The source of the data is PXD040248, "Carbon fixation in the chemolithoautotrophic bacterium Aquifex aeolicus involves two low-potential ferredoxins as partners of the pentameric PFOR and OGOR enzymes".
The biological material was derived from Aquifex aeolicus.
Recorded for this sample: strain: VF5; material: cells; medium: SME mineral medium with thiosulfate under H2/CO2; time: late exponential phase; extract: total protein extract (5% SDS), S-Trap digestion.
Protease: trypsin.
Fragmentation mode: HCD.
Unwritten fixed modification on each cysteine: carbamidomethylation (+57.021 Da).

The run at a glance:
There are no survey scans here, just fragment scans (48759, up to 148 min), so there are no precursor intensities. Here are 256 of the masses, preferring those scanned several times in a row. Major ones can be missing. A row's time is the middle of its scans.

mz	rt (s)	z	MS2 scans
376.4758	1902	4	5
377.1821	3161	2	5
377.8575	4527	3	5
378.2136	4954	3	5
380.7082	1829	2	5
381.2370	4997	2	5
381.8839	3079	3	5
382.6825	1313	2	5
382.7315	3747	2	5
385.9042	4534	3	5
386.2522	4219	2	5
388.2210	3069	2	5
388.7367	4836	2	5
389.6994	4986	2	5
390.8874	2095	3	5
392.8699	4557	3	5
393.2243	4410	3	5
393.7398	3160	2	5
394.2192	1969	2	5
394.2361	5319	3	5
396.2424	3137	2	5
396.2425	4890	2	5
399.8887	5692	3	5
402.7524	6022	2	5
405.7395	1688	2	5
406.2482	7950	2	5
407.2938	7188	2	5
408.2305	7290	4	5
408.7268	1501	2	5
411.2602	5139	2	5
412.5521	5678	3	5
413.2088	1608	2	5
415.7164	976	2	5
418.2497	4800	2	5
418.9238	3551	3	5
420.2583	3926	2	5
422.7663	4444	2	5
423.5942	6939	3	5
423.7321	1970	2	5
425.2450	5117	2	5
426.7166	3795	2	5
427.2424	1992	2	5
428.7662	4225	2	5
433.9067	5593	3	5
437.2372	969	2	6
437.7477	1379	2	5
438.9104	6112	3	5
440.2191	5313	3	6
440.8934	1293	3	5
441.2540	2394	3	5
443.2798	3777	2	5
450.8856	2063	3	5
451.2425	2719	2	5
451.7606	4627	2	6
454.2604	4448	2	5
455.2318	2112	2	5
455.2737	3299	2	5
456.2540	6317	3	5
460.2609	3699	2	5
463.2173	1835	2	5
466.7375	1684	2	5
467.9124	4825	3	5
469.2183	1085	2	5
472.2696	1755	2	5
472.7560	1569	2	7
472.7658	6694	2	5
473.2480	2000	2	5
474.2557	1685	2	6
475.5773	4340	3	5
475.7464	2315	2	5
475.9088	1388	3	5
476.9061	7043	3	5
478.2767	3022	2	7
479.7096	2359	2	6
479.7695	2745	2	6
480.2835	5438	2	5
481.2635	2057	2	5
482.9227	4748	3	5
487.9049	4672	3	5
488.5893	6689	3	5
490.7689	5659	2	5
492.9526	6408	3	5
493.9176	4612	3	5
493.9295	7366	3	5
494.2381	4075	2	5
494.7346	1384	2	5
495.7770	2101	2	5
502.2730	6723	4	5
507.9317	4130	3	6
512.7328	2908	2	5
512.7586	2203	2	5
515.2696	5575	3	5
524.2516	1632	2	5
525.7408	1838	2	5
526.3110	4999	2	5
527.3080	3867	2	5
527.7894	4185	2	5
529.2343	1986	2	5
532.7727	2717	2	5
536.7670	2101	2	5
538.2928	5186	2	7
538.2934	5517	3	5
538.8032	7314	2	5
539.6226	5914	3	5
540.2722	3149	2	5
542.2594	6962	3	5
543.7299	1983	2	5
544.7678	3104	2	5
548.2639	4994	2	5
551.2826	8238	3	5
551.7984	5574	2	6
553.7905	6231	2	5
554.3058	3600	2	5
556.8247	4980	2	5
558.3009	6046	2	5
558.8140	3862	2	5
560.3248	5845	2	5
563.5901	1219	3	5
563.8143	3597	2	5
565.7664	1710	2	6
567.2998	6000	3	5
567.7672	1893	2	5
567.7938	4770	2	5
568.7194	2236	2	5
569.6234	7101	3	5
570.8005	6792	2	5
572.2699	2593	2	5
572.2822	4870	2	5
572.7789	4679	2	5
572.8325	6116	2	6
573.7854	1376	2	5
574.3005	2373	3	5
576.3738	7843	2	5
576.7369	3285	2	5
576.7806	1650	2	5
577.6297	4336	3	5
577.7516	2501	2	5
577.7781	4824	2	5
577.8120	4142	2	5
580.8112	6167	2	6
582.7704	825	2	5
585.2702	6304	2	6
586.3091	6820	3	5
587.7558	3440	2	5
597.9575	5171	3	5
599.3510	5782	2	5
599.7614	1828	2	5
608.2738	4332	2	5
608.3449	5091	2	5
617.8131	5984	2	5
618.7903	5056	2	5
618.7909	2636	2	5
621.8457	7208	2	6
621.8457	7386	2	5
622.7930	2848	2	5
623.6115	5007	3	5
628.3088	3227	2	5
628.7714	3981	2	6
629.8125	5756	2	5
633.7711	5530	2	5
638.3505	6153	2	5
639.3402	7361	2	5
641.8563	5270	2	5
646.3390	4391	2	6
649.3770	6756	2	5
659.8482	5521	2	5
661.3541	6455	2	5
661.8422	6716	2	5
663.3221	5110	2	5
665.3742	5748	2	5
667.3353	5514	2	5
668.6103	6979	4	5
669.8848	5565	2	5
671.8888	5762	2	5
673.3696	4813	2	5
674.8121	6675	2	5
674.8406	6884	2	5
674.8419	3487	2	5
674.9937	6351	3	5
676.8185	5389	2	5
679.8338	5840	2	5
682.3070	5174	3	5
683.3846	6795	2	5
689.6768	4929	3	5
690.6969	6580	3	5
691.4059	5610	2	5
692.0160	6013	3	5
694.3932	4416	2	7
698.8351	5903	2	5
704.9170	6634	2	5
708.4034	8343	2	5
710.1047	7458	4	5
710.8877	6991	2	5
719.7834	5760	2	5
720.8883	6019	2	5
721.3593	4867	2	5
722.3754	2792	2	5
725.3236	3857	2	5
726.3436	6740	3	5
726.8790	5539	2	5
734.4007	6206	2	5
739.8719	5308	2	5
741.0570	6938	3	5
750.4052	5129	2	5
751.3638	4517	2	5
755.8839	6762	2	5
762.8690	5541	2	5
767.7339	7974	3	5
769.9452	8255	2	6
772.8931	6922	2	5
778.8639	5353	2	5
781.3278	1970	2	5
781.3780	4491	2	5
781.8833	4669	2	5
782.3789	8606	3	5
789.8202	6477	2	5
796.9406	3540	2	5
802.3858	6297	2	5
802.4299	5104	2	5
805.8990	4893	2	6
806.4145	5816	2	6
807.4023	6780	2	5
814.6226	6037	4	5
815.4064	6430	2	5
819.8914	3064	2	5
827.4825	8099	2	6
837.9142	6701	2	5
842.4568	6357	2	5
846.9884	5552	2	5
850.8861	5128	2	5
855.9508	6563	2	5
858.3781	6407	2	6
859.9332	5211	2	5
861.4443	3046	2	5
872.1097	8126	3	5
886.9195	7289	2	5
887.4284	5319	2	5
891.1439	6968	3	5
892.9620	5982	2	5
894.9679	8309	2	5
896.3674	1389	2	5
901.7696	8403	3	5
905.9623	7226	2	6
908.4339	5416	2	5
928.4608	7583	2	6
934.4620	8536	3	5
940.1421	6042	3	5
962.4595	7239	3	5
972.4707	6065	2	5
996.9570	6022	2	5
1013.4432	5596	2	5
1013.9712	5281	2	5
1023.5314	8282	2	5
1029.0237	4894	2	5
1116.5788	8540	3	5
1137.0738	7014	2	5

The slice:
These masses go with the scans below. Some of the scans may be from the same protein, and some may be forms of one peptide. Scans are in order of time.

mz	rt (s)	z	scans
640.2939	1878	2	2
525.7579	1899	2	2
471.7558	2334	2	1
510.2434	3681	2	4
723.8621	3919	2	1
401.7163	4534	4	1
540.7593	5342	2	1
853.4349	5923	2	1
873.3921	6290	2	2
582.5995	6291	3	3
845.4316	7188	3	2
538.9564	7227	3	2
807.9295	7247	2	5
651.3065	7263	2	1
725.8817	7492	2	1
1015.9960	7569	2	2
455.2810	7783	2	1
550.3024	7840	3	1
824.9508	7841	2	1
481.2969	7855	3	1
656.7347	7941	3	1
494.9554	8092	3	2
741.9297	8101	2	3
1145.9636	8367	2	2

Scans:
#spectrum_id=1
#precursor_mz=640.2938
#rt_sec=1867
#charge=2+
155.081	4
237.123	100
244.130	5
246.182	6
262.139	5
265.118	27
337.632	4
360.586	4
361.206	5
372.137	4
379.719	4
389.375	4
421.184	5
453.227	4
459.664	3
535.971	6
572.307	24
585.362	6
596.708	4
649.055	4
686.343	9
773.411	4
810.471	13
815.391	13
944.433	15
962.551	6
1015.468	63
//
Interpreted peaks: 262.139 [y2 +DK], 361.206 [y3 +V], 572.307 [y5 +PN], 686.343 [y6 +N], 815.391 [y7 +E], 944.433 [y8 +E], 1015.468 [y9 +A], 265.118 [b2 +TY], 244.130 [y2-18], 237.123 [a2]
Call: TYAEENPNVDK, very high

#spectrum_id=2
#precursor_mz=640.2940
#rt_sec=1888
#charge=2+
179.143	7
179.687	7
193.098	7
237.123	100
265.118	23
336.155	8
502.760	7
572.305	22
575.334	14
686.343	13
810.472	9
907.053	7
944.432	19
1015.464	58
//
The same precursor as scan 1 and at about the same time. The peaks in common include that scan's b2, y5, y6, y8 and y9.
Interpreted peaks: 572.305 [y5], 686.343 [y6 +N], 944.432 [y8 +EE], 1015.464 [y9 +A], 265.118 [b2 +TY], 336.155 [b3 +A], 237.123 [a2]
Call: TYAEENPNVDK, high

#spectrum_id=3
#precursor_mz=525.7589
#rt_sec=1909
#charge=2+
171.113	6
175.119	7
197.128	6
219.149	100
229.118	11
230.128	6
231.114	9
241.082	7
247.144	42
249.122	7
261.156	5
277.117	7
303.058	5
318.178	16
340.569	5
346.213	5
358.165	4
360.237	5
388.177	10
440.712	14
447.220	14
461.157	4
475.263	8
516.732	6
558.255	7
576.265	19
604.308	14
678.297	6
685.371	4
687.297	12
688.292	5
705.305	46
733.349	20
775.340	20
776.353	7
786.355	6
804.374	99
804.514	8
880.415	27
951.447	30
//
Interpreted peaks: 261.156 [y2 +NK], 318.178 [y3 +G], 447.220 [y4 +E], 576.265 [y5 +E], 705.305 [y6 +E], 804.374 [y7 +V], 951.447 [y8 +F], 247.144 [b2 +VF], 346.213 [b3 +V], 475.263 [b4 +E], 604.308 [b5 +E], 733.349 [b6 +E], 558.255 [y5-18], 687.297 [y6-18], 786.355 [y7-18], 219.149 [a2], 229.118 [int VE]
Call: VFVEEEGNK, very high

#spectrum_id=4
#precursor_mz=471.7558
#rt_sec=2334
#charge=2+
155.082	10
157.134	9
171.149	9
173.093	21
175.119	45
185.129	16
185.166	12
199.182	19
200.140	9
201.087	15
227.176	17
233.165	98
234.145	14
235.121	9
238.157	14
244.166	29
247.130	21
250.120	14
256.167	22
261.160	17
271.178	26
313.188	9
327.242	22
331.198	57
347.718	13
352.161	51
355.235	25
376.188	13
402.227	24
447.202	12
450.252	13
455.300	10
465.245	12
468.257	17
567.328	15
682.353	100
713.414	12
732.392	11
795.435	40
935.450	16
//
Interpreted peaks: 234.145 [y2 +SK], 331.198 [y3 +P], 468.257 [y4 +H], 567.328 [y5 +V], 682.353 [y6 +D], 795.435 [y7 +L], 261.160 [b2 +FL], 376.188 [b3 +D], 313.188 [y3-18], 233.165 [a2], 235.121 [int HP], 352.161 [int DVH], 465.245 [int LDVH]
Call: FLDVHPSK, very high

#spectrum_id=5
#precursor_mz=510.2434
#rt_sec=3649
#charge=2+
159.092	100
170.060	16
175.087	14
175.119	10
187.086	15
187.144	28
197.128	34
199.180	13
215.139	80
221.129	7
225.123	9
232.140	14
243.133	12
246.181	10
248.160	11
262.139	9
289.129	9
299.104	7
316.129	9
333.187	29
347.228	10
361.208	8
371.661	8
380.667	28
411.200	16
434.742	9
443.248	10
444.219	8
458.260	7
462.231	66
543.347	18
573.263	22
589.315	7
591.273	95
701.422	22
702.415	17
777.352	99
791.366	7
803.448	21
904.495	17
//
Interpreted peaks: 175.119 [y1 +R], 232.140 [y2 +G], 333.187 [y3 +T], 462.231 [y4 +E], 591.273 [y5 +E], 777.352 [y6 +W], 243.133 [b2 +EL], 444.219 [y4-18], 573.263 [y5-18], 380.667 [y6-17^2], 225.123 [b2-18], 411.200 [b3-18], 215.139 [a2], 316.129 [int WE], 159.092 [Imm-W]
Call: ELWEETGR, very high

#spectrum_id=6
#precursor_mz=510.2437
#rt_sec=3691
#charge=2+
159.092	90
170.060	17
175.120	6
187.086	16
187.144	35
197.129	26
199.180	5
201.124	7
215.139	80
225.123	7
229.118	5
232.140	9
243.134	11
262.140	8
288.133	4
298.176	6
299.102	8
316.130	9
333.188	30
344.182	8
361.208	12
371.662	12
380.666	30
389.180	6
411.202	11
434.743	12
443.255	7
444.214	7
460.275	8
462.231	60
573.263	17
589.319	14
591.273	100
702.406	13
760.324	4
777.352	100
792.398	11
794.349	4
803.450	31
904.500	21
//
Same precursor as scan 5. Recurring here: that scan's b2, y1, y2, y3, y4, y5 and y6.
Interpreted peaks: 175.120 [y1 +R], 232.140 [y2 +G], 333.188 [y3 +T], 462.231 [y4 +E], 591.273 [y5 +E], 777.352 [y6 +W], 389.180 [y6^2], 243.134 [b2 +EL], 573.263 [y5-18], 760.324 [y6-17], 380.666 [y6-17^2], 225.123 [b2-18], 411.202 [b3-18], 215.139 [a2], 288.133 [int WE-28], 316.130 [int WE], 159.092 [Imm-W]
Call: ELWEETGR, very high
Apparently also in the isolation window: ITTIEVVDK, charge 2, m/z 509.30; its peaks: 262.140 [y2], 361.208 [y3], 460.275 [y4], 589.319 [y5], 702.406 [y6], 803.450 [y7], 904.500 [y8]

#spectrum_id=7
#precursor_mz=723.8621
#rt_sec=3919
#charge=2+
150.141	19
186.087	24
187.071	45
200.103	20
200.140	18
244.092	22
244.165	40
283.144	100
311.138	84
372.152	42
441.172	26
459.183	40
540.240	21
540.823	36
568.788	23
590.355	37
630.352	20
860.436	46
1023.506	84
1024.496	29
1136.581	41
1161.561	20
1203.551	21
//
Interpreted peaks: 244.165 [y2 +PK], 630.352 [y5 +KEE], 860.436 [y7 +TE], 1023.506 [y8 +Y], 1136.581 [y9 +L], 568.788 [y9^2], 311.138 [b2 +YF], 1203.551 [b9], 283.144 [a2]
Call: YFLYTEKEEPK, very high

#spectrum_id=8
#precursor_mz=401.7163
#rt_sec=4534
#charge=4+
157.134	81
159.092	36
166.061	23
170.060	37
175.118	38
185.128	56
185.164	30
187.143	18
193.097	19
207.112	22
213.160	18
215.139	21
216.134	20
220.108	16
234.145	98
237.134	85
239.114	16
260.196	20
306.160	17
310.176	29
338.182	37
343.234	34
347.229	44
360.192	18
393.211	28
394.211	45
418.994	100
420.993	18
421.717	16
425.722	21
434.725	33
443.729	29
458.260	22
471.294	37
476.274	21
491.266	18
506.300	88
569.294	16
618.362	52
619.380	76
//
Interpreted peaks: 234.145 [y2 +SK], 347.229 [y3 +L], 476.274 [y4 +E], 237.134 [b2 +VH], 338.182 [b3 +T], 393.211 [b7^2], 443.729 [b8^2 +T], 216.134 [y2-18], 458.260 [y4-18], 434.725 [b8-18^2], 491.266 [b9-18^2]
Call: VHTPNVHTIEELSK, very high

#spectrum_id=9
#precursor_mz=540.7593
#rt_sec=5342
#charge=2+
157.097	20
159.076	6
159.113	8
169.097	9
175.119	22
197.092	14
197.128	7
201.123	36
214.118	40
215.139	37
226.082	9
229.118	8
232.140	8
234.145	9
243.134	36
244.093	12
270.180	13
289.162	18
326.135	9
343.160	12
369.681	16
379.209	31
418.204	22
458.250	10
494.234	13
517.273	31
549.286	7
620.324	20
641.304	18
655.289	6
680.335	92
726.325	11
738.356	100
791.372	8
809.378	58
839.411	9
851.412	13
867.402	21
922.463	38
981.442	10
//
Interpreted peaks: 175.119 [y1 +R], 232.140 [y2 +G], 379.209 [y3 +F], 494.234 [y4 +D], 641.304 [y5 +F], 738.356 [y6 +P], 369.681 [y6^2], 867.402 [y7 +E], 981.442 [y8 +N], 214.118 [b2 +VN], 343.160 [b3 +E], 197.092 [b2-17], 326.135 [b3-17]
Call: VNEPFDFGR, very high
Apparently also in the isolation window: GVLEYVENR, charge 2, m/z 539.78; its peaks: 157.097 [b2], 270.180 [b3], 289.162 [y2], 418.204 [y3], 517.273 [y4], 680.335 [y5], 809.378 [y6], 922.463 [y7]

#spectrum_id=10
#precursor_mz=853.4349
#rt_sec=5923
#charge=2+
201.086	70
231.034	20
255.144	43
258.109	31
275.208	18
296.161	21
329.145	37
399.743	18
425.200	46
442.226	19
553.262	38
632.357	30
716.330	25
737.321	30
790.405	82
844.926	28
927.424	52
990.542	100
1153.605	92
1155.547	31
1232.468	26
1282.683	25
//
Interpreted peaks: nothing assigned
Call: no confident match

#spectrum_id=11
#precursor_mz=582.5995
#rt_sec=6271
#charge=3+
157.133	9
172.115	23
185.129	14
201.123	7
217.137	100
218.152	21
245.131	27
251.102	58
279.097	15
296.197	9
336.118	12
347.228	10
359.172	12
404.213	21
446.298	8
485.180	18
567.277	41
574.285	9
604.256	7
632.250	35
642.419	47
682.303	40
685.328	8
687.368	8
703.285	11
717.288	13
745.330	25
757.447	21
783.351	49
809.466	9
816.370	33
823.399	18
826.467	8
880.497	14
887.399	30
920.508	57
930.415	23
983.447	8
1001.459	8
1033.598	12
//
Interpreted peaks: 218.152 [y2 +AK], 404.213 [y4 +GE], 567.277 [y5 +Y], 682.303 [y6 +D], 783.351 [y7 +T], 930.415 [y8 +F], 1001.459 [y9 +A], 485.180 [b4], 632.250 [b5 +F], 745.330 [b6 +I], 816.370 [b7 +A], 201.123 [y2-17], 983.447 [y9-18], 604.256 [a5], 336.118 [int DYG]
Call: MSHEFIAFTDYGEAK, very high

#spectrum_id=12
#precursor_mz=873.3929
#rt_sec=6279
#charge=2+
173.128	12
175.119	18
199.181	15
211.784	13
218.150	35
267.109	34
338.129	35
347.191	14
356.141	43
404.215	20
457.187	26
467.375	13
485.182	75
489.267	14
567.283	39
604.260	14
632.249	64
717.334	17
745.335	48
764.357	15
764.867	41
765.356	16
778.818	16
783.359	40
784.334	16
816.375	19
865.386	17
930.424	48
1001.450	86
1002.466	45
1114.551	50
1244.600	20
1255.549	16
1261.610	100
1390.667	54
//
The same neutral mass as scan 11, in a different charge state and at about the same time. The peaks in common include that scan's b6, b7, y2, y4, y5, y7, y8 and y9.
Interpreted peaks: 218.150 [y2 +AK], 347.191 [y3 +E], 404.215 [y4 +G], 567.283 [y5 +Y], 783.359 [y7 +TD], 930.424 [y8 +F], 1001.450 [y9 +A], 1114.551 [y10 +I], 1261.610 [y11 +F], 1390.667 [y12 +E], 764.357 [y13^2 +H], 356.141 [b3 +MSH], 485.182 [b4 +E], 632.249 [b5 +F], 745.335 [b6 +I], 816.375 [b7 +A], 765.356 [y7-18], 1244.600 [y11-17], 338.129 [b3-18], 457.187 [a4], 604.260 [a5], 267.109 [int HE]
Call: MSHEFIAFTDYGEAK, very high

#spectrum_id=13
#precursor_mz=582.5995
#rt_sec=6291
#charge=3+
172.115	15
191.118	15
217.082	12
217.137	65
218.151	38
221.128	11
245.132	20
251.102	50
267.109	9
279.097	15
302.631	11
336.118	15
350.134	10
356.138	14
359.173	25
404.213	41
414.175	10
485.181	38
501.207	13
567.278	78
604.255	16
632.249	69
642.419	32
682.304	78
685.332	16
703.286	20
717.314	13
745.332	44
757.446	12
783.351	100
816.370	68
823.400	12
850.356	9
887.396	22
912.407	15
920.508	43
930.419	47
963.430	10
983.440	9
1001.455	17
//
Same precursor as scan 11 and at about the same time. Recurring here: that scan's b7, y2, y4, y5, y6, y7, y8 and y9.
Interpreted peaks: 218.151 [y2 +AK], 404.213 [y4 +GE], 567.278 [y5 +Y], 682.304 [y6 +D], 783.351 [y7 +T], 930.419 [y8 +F], 1001.455 [y9 +A], 356.138 [b3 +MSH], 485.181 [b4 +E], 632.249 [b5 +F], 745.332 [b6 +I], 816.370 [b7 +A], 963.430 [b8 +F], 912.407 [y8-18], 983.440 [y9-18], 604.255 [a5], 217.082 [int TD], 251.102 [int DY-28], 267.109 [int HE], 279.097 [int DY], 336.118 [int DYG], 350.134 [int YGE], 414.175 [int HEF], 501.207 [int SHEF]
Call: MSHEFIAFTDYGEAK, very high

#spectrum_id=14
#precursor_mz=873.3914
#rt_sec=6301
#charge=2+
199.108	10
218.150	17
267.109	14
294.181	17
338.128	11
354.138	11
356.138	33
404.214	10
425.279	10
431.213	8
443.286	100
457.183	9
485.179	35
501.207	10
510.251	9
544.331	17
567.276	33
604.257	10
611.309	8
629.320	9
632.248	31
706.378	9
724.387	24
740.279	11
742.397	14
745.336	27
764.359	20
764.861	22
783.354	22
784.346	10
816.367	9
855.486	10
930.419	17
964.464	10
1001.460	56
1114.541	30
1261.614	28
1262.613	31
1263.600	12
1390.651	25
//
The same precursor as scan 12 and at about the same time. The peaks in common include that scan's y5, y7, y8, y9, y10, y11, y12 and y13^2.
Interpreted peaks: 218.150 [y2 +AK], 404.214 [y4 +GE], 567.276 [y5 +Y], 783.354 [y7 +TD], 930.419 [y8 +F], 1001.460 [y9 +A], 1114.541 [y10 +I], 1261.614 [y11 +F], 1390.651 [y12 +E], 764.359 [y13^2 +H], 356.138 [b3 +MSH], 485.179 [b4 +E], 632.248 [b5 +F], 745.336 [b6 +I], 816.367 [b7 +A], 338.128 [b3-18], 457.183 [a4], 604.257 [a5], 267.109 [int HE], 354.138 [int SHE], 501.207 [int SHEF], 764.861 [y13^2 iso1], 1262.613 [y11 iso1]
Call: MSHEFIAFTDYGEAK, very high

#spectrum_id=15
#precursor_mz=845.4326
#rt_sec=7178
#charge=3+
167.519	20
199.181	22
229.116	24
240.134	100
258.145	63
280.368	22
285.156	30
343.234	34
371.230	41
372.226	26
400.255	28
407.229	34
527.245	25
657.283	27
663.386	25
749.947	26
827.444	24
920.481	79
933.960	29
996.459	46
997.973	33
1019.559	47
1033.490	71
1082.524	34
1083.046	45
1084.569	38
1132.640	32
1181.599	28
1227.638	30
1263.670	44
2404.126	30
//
Interpreted peaks: 407.229 [y3 +PYK], 663.386 [y5 +QK], 920.481 [y8 +GAE], 1019.559 [y9 +V], 1132.640 [y10 +L], 1263.670 [y11 +M], 1082.524 [y20^2], 258.145 [b3 +GSL], 371.230 [b4 +I], 240.134 [b3-18], 343.234 [a4]
Call: GSLIVAEGDTNDVMLVGAEQKPYK, high

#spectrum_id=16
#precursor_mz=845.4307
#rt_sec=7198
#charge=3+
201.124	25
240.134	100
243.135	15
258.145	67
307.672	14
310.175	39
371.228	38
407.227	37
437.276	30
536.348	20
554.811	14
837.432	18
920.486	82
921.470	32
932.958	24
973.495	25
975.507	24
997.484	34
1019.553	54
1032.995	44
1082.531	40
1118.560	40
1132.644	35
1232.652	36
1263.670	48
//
The same precursor as scan 15 and at about the same time. Shared peaks include that scan's b3, b4, y3, y8, y9, y10, y11 and y20^2.
Interpreted peaks: 310.175 [y2 +YK], 407.227 [y3 +P], 920.486 [y8], 1019.553 [y9 +V], 1132.644 [y10 +L], 1263.670 [y11 +M], 932.958 [y17^2], 997.484 [y18^2 +E], 1032.995 [y19^2 +A], 1082.531 [y20^2 +V], 258.145 [b3 +GSL], 371.228 [b4 +I], 240.134 [b3-18], 201.124 [int SL]
Call: GSLIVAEGDTNDVMLVGAEQKPYK, high

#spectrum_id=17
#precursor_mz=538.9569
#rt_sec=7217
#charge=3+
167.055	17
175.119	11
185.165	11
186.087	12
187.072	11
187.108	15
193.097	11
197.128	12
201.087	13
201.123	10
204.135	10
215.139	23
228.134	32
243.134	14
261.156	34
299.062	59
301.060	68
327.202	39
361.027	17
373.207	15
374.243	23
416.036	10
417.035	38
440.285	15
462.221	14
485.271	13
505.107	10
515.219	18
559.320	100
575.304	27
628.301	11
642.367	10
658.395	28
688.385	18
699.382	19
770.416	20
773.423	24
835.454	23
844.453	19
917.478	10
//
Interpreted peaks: 204.135 [y2 +GK], 261.156 [y3 +G], 374.243 [y4 +I], 559.320 [y6 +GQ], 658.395 [y7 +V], 773.423 [y8 +D], 844.453 [y9 +A], 228.134 [b2 +LN], 327.202 [b3 +V], 440.285 [b4 +I], 642.367 [b6 +MA], 187.108 [y2-17], 485.271 [y5-17], 186.087 [int GQ], 187.072 [int AD], 201.087 [int AE]
Call: LNVIMAEADVGQIGGK, very high

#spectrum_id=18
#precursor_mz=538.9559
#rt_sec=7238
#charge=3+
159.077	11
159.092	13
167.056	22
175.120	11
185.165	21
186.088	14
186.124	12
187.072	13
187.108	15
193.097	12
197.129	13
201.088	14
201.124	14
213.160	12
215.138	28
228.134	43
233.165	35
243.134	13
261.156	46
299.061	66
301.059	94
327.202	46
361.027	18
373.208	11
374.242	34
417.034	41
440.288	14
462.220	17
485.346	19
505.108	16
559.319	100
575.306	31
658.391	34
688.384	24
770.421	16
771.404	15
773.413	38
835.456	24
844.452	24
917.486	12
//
The same precursor as scan 17 and at about the same time. Recurring here: that scan's b3, b4, y3, y4, y6, y7, y8 and y9.
Interpreted peaks: 261.156 [y3 +GGK], 374.242 [y4 +I], 559.319 [y6 +GQ], 658.391 [y7 +V], 773.413 [y8 +D], 844.452 [y9 +A], 228.134 [b2 +LN], 327.202 [b3 +V], 440.288 [b4 +I], 771.404 [b7 +MAE], 186.124 [y2-18], 187.108 [y2-17]
Call: LNVIMAEADVGQIGGK, very high

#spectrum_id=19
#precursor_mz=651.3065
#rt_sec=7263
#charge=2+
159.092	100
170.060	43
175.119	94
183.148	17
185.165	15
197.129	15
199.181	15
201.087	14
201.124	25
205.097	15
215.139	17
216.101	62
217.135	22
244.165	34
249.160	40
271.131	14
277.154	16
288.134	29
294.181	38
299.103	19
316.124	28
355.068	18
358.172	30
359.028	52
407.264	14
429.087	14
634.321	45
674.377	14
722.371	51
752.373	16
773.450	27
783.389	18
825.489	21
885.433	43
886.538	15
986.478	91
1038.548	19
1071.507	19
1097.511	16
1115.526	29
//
Interpreted peaks: 294.181 [y2 +FK], 407.264 [y3 +L], 722.371 [y6 +GEE], 885.433 [y7 +Y], 986.478 [y8 +T], 1115.526 [y9 +E], 277.154 [y2-17], 1097.511 [y9-18], 288.134 [a2], 159.092 [Imm-W]
Call: WETYGEELFK, very high

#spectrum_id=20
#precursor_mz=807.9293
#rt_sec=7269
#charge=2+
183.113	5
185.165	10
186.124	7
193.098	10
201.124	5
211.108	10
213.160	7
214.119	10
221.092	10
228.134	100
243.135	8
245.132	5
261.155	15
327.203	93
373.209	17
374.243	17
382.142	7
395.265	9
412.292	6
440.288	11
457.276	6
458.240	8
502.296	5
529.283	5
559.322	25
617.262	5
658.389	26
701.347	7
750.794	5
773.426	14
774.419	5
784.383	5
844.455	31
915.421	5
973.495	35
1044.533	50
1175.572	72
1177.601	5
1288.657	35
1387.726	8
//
The same neutral mass as scan 18, in a different charge state. The peaks in common include that scan's b2, b3, b4, y3, y4, y6, y7 and y9.
Interpreted peaks: 261.155 [y3 +GGK], 374.243 [y4 +I], 502.296 [y5 +Q], 559.322 [y6 +G], 658.389 [y7 +V], 844.455 [y9 +AD], 973.495 [y10 +E], 1044.533 [y11 +A], 1175.572 [y12 +M], 1288.657 [y13 +I], 1387.726 [y14 +V], 228.134 [b2 +LN], 327.203 [b3 +V], 440.288 [b4 +I], 186.124 [y2-18], 211.108 [b2-17], 412.292 [a4], 185.165 [int VI-28], 213.160 [int VI], 214.119 [int NV], 245.132 [int IM], 458.240 [int NVIM]
Call: LNVIMAEADVGQIGGK, very high

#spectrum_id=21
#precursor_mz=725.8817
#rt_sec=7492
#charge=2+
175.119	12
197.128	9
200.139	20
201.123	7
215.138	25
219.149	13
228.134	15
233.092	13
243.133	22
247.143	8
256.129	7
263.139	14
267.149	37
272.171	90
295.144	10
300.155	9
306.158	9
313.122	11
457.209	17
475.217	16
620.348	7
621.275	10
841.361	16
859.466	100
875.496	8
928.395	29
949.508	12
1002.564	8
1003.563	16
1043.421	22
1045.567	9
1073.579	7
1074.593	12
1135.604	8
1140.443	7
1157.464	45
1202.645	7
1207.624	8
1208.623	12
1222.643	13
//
Interpreted peaks: 175.119 [y1 +R], 272.171 [y2 +P], 859.466 [y7], 1045.567 [y9 +SV], 1208.623 [y10 +Y], 243.133 [b2 +EL], 475.217 [b4-18], 215.138 [a2]
Call: ELYSVPVIYDPR, high

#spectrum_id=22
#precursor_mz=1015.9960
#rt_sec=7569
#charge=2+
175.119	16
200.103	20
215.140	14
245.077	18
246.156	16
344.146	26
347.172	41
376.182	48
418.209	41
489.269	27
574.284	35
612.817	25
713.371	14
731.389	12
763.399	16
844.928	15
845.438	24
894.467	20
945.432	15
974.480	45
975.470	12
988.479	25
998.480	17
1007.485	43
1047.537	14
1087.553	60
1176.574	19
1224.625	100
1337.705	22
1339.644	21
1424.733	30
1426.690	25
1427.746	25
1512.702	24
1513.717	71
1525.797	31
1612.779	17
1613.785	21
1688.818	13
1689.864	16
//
Interpreted peaks: nothing assigned
Call: no confident match

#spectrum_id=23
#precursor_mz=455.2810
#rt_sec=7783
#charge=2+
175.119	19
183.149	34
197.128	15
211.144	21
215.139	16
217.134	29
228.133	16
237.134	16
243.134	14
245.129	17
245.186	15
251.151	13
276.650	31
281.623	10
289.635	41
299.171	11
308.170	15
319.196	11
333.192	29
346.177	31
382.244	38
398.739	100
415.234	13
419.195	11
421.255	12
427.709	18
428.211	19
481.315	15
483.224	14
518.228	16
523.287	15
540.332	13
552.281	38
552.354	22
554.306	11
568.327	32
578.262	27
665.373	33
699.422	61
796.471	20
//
Interpreted peaks: 245.186 [y2 +LI], 382.244 [y3 +H], 481.315 [y4 +V], 552.354 [y5 +A], 699.422 [y6 +F], 796.471 [y7 +P], 398.739 [y7^2], 211.144 [b2 +LP], 665.373 [b6], 333.192 [b6^2], 183.149 [a2], 217.134 [int PF-28], 237.134 [int VH], 245.129 [int PF], 251.151 [int HL], 308.170 [int AVH], 415.234 [int PFAV], 421.255 [int AVHL]
Call: LPFAVHLI, very high

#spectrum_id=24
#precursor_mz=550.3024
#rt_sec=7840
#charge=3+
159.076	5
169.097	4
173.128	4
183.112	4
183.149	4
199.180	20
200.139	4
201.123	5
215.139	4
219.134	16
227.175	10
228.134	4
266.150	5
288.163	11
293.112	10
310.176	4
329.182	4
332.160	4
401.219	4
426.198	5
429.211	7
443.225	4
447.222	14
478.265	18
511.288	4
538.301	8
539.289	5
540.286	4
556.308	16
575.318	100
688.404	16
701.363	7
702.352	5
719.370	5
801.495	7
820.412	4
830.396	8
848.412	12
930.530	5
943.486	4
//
Interpreted peaks: 310.176 [y2 +YK], 478.265 [y4 +PA], 575.318 [y5 +P], 288.163 [y5^2], 688.404 [y6 +L], 801.495 [y7 +L], 930.530 [y8 +E], 228.134 [b2 +QV], 443.225 [b5 +SAG], 556.308 [b6 +I], 719.370 [b7 +Y], 848.412 [b8 +E], 426.198 [b5-17], 538.301 [b6-18], 539.289 [b6-17], 701.363 [b7-18], 702.352 [b7-17], 830.396 [b8-18], 943.486 [b9-18], 200.139 [a2], 159.076 [int SA], 169.097 [int PA], 199.180 [int LL-28], 227.175 [int LL], 266.150 [int PPA], 293.112 [int YE], 329.182 [int SAGI], 332.160 [int PAY], 429.211 [int PPAY]
Call: QVSAGIYELLPPAYK, very high

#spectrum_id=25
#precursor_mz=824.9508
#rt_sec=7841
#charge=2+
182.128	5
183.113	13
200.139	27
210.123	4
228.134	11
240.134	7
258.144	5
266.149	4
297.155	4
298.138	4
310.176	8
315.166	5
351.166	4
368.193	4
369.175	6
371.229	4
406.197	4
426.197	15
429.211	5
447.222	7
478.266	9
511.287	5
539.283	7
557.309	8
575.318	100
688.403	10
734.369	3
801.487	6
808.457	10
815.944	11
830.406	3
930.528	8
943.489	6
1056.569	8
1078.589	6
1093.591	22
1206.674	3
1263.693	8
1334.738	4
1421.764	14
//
Same neutral mass as scan 24, at another charge and at about the same time. The peaks in common include that scan's b2, y2, y4, y5, y6, y7 and y8.
Interpreted peaks: 310.176 [y2 +YK], 478.266 [y4 +PA], 575.318 [y5 +P], 688.403 [y6 +L], 801.487 [y7 +L], 930.528 [y8 +E], 1093.591 [y9 +Y], 1206.674 [y10 +I], 1263.693 [y11 +G], 1334.738 [y12 +A], 1421.764 [y13 +S], 228.134 [b2 +QV], 315.166 [b3 +S], 210.123 [b2-18], 297.155 [b3-18], 298.138 [b3-17], 368.193 [b4-18], 369.175 [b4-17], 426.197 [b5-17], 539.283 [b6-17], 830.406 [b8-18], 943.489 [b9-18], 1056.569 [b10-18], 200.139 [a2], 815.944 [prec-18^2], 266.149 [int PPA], 406.197 [int IYE], 429.211 [int PPAY]
Call: QVSAGIYELLPPAYK, very high
Apparently also in the isolation window: GSILILTHENPDGDSLGSGLALYK, charge 3, m/z 824.10; its peaks: 258.144 [b3], 371.229 [b4], 808.457 [y8], 1078.589 [b10]

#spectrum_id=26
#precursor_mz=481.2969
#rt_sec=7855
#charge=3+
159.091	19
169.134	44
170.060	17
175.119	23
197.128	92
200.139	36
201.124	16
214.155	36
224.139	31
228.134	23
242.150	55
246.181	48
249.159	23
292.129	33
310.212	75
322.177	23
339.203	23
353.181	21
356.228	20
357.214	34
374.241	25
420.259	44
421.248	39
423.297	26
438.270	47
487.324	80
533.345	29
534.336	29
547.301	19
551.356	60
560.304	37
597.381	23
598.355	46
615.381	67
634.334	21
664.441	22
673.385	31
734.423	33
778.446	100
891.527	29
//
Interpreted peaks: 246.181 [y2 +VK], 374.241 [y3 +Q], 487.324 [y4 +I], 615.381 [y5 +Q], 778.446 [y6 +Y], 891.527 [y7 +L], 242.150 [b2 +QL], 339.203 [b3 +P], 438.270 [b4 +V], 551.356 [b5 +I], 664.441 [b6 +L], 356.228 [y3-18], 357.214 [y3-17], 598.355 [y5-17], 224.139 [b2-18], 322.177 [b3-17], 420.259 [b4-18], 421.248 [b4-17], 533.345 [b5-18], 214.155 [a2], 169.134 [int PV-28], 197.128 [int PV], 200.139 [int QV-28], 228.134 [int QV], 292.129 [int YQ], 310.212 [int LPV], 423.297 [int LPVI]
Call: QLPVILYQIQVK, very high

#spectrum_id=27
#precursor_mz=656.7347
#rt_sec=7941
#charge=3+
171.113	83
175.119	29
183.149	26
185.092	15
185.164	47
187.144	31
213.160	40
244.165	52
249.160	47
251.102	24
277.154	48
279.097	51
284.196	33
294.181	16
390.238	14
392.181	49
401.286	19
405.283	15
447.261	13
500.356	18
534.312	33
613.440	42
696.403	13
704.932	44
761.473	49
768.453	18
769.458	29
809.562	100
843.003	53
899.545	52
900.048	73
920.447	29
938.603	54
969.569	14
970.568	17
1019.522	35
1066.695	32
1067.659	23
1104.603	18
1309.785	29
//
Interpreted peaks: 175.119 [y1 +R], 401.286 [y3 +LI], 500.356 [y4 +V], 613.440 [y5 +L], 809.562 [y7 +PV], 405.283 [y7^2], 938.603 [y8 +E], 1066.695 [y9 +K], 1309.785 [y11 +NE], 704.932 [y12^2 +V], 761.473 [y13^2 +I], 843.003 [y14^2 +Y], 899.545 [y15^2 +L], 171.113 [b2 +AV], 284.196 [b3 +L], 447.261 [b4 +Y], 185.164 [int VL-28], 213.160 [int VL], 249.160 [int LY-28], 277.154 [int LY], 390.238 [int LYI], 900.048 [y15^2 iso1]
Call: AVLYIVNEKEPVLVLIR, very high

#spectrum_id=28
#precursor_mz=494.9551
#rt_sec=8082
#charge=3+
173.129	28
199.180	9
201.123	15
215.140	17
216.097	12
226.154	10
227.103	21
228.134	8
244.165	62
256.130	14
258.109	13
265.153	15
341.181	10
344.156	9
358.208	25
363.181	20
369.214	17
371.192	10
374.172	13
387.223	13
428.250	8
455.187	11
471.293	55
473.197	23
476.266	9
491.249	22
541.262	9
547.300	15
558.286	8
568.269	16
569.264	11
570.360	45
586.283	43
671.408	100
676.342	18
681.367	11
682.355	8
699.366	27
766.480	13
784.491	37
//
Interpreted peaks: 244.165 [y2 +PK], 358.208 [y3 +N], 471.293 [y4 +L], 570.360 [y5 +V], 671.408 [y6 +T], 784.491 [y7 +L], 216.097 [b3 +SGA], 344.156 [b4 +Q], 473.197 [b5 +E], 586.283 [b6 +L], 699.366 [b7 +L], 226.154 [y2-18], 341.181 [y3-17], 766.480 [y7-18], 455.187 [b5-18], 568.269 [b6-18], 558.286 [a6], 173.129 [int TV-28], 201.123 [int TV], 215.140 [int LT], 228.134 [int LN], 258.109 [int QE], 371.192 [int QEL], 428.250 [int TVLN]
Call: SGAQELLLTVLNPK, very high
Apparently also in the isolation window: ALLNAEVVEALGMR, charge 3, m/z 495.94; its peaks: 363.181 [y3], 476.266 [y4], 547.300 [y5], 676.342 [y6]

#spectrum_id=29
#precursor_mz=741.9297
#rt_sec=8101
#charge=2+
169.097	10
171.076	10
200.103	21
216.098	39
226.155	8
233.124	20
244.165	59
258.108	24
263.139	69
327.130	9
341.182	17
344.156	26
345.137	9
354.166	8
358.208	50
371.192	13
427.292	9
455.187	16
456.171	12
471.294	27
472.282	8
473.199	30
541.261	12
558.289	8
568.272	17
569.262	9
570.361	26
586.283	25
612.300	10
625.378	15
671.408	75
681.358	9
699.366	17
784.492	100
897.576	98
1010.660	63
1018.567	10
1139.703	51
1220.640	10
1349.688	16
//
Same neutral mass as scan 28, in a different charge state and at about the same time. Shared peaks include scan 28's b6, b7, y2, y3, y4, y5, y6 and y7.
Interpreted peaks: 244.165 [y2 +PK], 358.208 [y3 +N], 471.294 [y4 +L], 570.361 [y5 +V], 671.408 [y6 +T], 784.492 [y7 +L], 897.576 [y8 +L], 1010.660 [y9 +L], 1139.703 [y10 +E], 216.098 [b3 +SGA], 344.156 [b4 +Q], 473.199 [b5 +E], 586.283 [b6 +L], 699.366 [b7 +L], 226.155 [y2-18], 341.182 [y3-17], 625.378 [y11-18^2], 327.130 [b4-17], 455.187 [b5-18], 456.171 [b5-17], 568.272 [b6-18], 681.358 [b7-18], 558.289 [a6], 200.103 [int AQ], 258.108 [int QE], 371.192 [int QEL], 427.292 [int LLTV]
Call: SGAQELLLTVLNPK, very high

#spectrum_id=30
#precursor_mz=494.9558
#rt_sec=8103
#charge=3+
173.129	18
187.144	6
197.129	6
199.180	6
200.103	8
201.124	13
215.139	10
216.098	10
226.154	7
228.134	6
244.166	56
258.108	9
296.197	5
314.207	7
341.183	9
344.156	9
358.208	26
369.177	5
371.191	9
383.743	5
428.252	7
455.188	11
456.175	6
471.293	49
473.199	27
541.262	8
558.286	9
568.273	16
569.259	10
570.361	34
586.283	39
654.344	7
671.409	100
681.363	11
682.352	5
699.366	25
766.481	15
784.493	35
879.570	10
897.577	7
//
Same neutral mass as scan 29, in a different charge state and at about the same time. Recurring here: scan 29's b7, y2, y3, y4, y5, y6, y7 and y8.
Interpreted peaks: 244.166 [y2 +PK], 358.208 [y3 +N], 471.293 [y4 +L], 570.361 [y5 +V], 671.409 [y6 +T], 784.493 [y7 +L], 897.577 [y8 +L], 216.098 [b3 +SGA], 344.156 [b4 +Q], 473.199 [b5 +E], 586.283 [b6 +L], 699.366 [b7 +L], 226.154 [y2-18], 341.183 [y3-17], 766.481 [y7-18], 383.743 [y7-18^2], 879.570 [y8-18], 455.188 [b5-18], 456.175 [b5-17], 568.273 [b6-18], 569.259 [b6-17], 681.363 [b7-18], 558.286 [a6], 173.129 [int TV-28], 187.144 [int LT-28], 197.129 [int LT-18], 200.103 [int AQ], 201.124 [int TV], 215.139 [int LT], 228.134 [int LN], 258.108 [int QE], 296.197 [int LTV-18], 314.207 [int LTV], 371.191 [int QEL], 428.252 [int TVLN]
Call: SGAQELLLTVLNPK, very high

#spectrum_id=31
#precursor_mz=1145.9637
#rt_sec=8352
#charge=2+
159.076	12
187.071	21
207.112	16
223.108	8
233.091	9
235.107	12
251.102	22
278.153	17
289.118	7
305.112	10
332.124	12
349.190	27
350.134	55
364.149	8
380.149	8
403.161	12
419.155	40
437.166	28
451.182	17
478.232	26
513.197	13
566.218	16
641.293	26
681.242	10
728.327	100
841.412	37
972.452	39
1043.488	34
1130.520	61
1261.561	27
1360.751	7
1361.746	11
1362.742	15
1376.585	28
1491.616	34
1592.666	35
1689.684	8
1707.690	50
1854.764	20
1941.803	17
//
Interpreted peaks: 278.153 [y2 +MK], 349.190 [y3 +A], 478.232 [y4 +E], 641.293 [y5 +Y], 728.327 [y6 +S], 841.412 [y7 +I], 972.452 [y8 +M], 1043.488 [y9 +A], 1130.520 [y10 +S], 1261.561 [y11 +M], 1376.585 [y12 +D], 1491.616 [y13 +D], 1592.666 [y14 +T], 1707.690 [y15 +D], 1854.764 [y16 +F], 1941.803 [y17 +S], 187.071 [b2 +DA], 350.134 [b3 +Y], 437.166 [b4 +S], 1689.684 [y15-18], 332.124 [b3-18], 419.155 [b4-18], 566.218 [b5-18], 159.076 [a2], 207.112 [int AY-28], 223.108 [int YS-28], 233.091 [int YS-18], 235.107 [int AY], 251.102 [int YS], 364.149 [int FDT], 451.182 [int SFDT], 513.197 [int YSFD]
Call: DAYSFDTDDMSAMISYEAMK, very high

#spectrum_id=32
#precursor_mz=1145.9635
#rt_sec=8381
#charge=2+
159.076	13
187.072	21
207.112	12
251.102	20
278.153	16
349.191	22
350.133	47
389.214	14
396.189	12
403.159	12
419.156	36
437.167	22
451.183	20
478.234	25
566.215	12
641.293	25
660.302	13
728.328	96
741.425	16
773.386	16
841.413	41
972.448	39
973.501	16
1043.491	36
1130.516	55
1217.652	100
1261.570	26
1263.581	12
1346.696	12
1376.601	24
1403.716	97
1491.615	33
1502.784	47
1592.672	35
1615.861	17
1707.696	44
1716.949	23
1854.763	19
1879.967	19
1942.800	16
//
Same precursor as scan 31 and at about the same time. The peaks in common include scan 31's y9, y10, y11, y12, y13, y14, y15 and y16.
Interpreted peaks: 278.153 [y2 +MK], 349.191 [y3 +A], 478.234 [y4 +E], 641.293 [y5 +Y], 728.328 [y6 +S], 841.413 [y7 +I], 972.448 [y8 +M], 1043.491 [y9 +A], 1130.516 [y10 +S], 1261.570 [y11 +M], 1376.601 [y12 +D], 1491.615 [y13 +D], 1592.672 [y14 +T], 1707.696 [y15 +D], 1854.763 [y16 +F], 187.072 [b2 +DA], 350.133 [b3 +Y], 437.167 [b4 +S], 419.156 [b4-18], 159.076 [a2], 251.102 [int YS], 451.183 [int SFDT]
Call: DAYSFDTDDMSAMISYEAMK, very high

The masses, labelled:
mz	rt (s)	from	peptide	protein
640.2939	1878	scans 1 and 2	TYAEENPNVDK	ResB-like domain-containing protein (O67856)
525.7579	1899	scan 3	VFVEEEGNK	ResB-like domain-containing protein (O67856)
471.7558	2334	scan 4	FLDVHPSK	proS
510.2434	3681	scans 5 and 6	ELWEETGR	proS
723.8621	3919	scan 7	YFLYTEKEEPK	proS
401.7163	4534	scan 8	VHTPNVHTIEELSK	proS
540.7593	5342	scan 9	VNEPFDFGR	ResB-like domain-containing protein (O67856)
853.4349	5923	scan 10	unknown	-
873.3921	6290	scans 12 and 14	MSHEFIAFTDYGEAK	proS
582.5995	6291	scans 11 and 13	MSHEFIAFTDYGEAK	proS
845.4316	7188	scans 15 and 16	GSLIVAEGDTNDVMLVGAEQKPYK	ResB-like domain-containing protein (O67856)
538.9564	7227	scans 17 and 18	LNVIMAEADVGQIGGK	proS
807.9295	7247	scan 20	LNVIMAEADVGQIGGK	proS
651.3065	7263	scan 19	WETYGEELFK	proS
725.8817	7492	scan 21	ELYSVPVIYDPR	ResB-like domain-containing protein (O67856)
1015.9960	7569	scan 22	unknown	-
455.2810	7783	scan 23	LPFAVHLI	ResB-like domain-containing protein (O67856)
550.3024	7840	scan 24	QVSAGIYELLPPAYK	proS
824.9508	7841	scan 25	QVSAGIYELLPPAYK	proS
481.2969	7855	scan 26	QLPVILYQIQVK	proS
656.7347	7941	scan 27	AVLYIVNEKEPVLVLIR	proS
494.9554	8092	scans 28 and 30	SGAQELLLTVLNPK	proS
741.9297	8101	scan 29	SGAQELLLTVLNPK	proS
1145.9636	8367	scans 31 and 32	DAYSFDTDDMSAMISYEAMK	proS

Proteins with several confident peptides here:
- Scans 1, 2, 3, 9, 15, 16, 21 and 23: 6 peptides of ResB-like domain-containing protein (aq_2082, O67856). These scans cover residues 209-217, 256-287, 293-303, 332-340 and 425-436 of its 537 residues.
- Scans 4, 5, 6, 7, 8, 11, 12, 13, 14, 17, 18, 19, 20, 24, 25, 26, 27, 28, 29, 30, 31 and 32: 12 peptides of Proline--tRNA ligase (proS, O66690). These scans cover residues 6-16, 34-48, 64-95, 127-138, 159-178, 190-220, 254-275 and 279-295 of its 570 residues.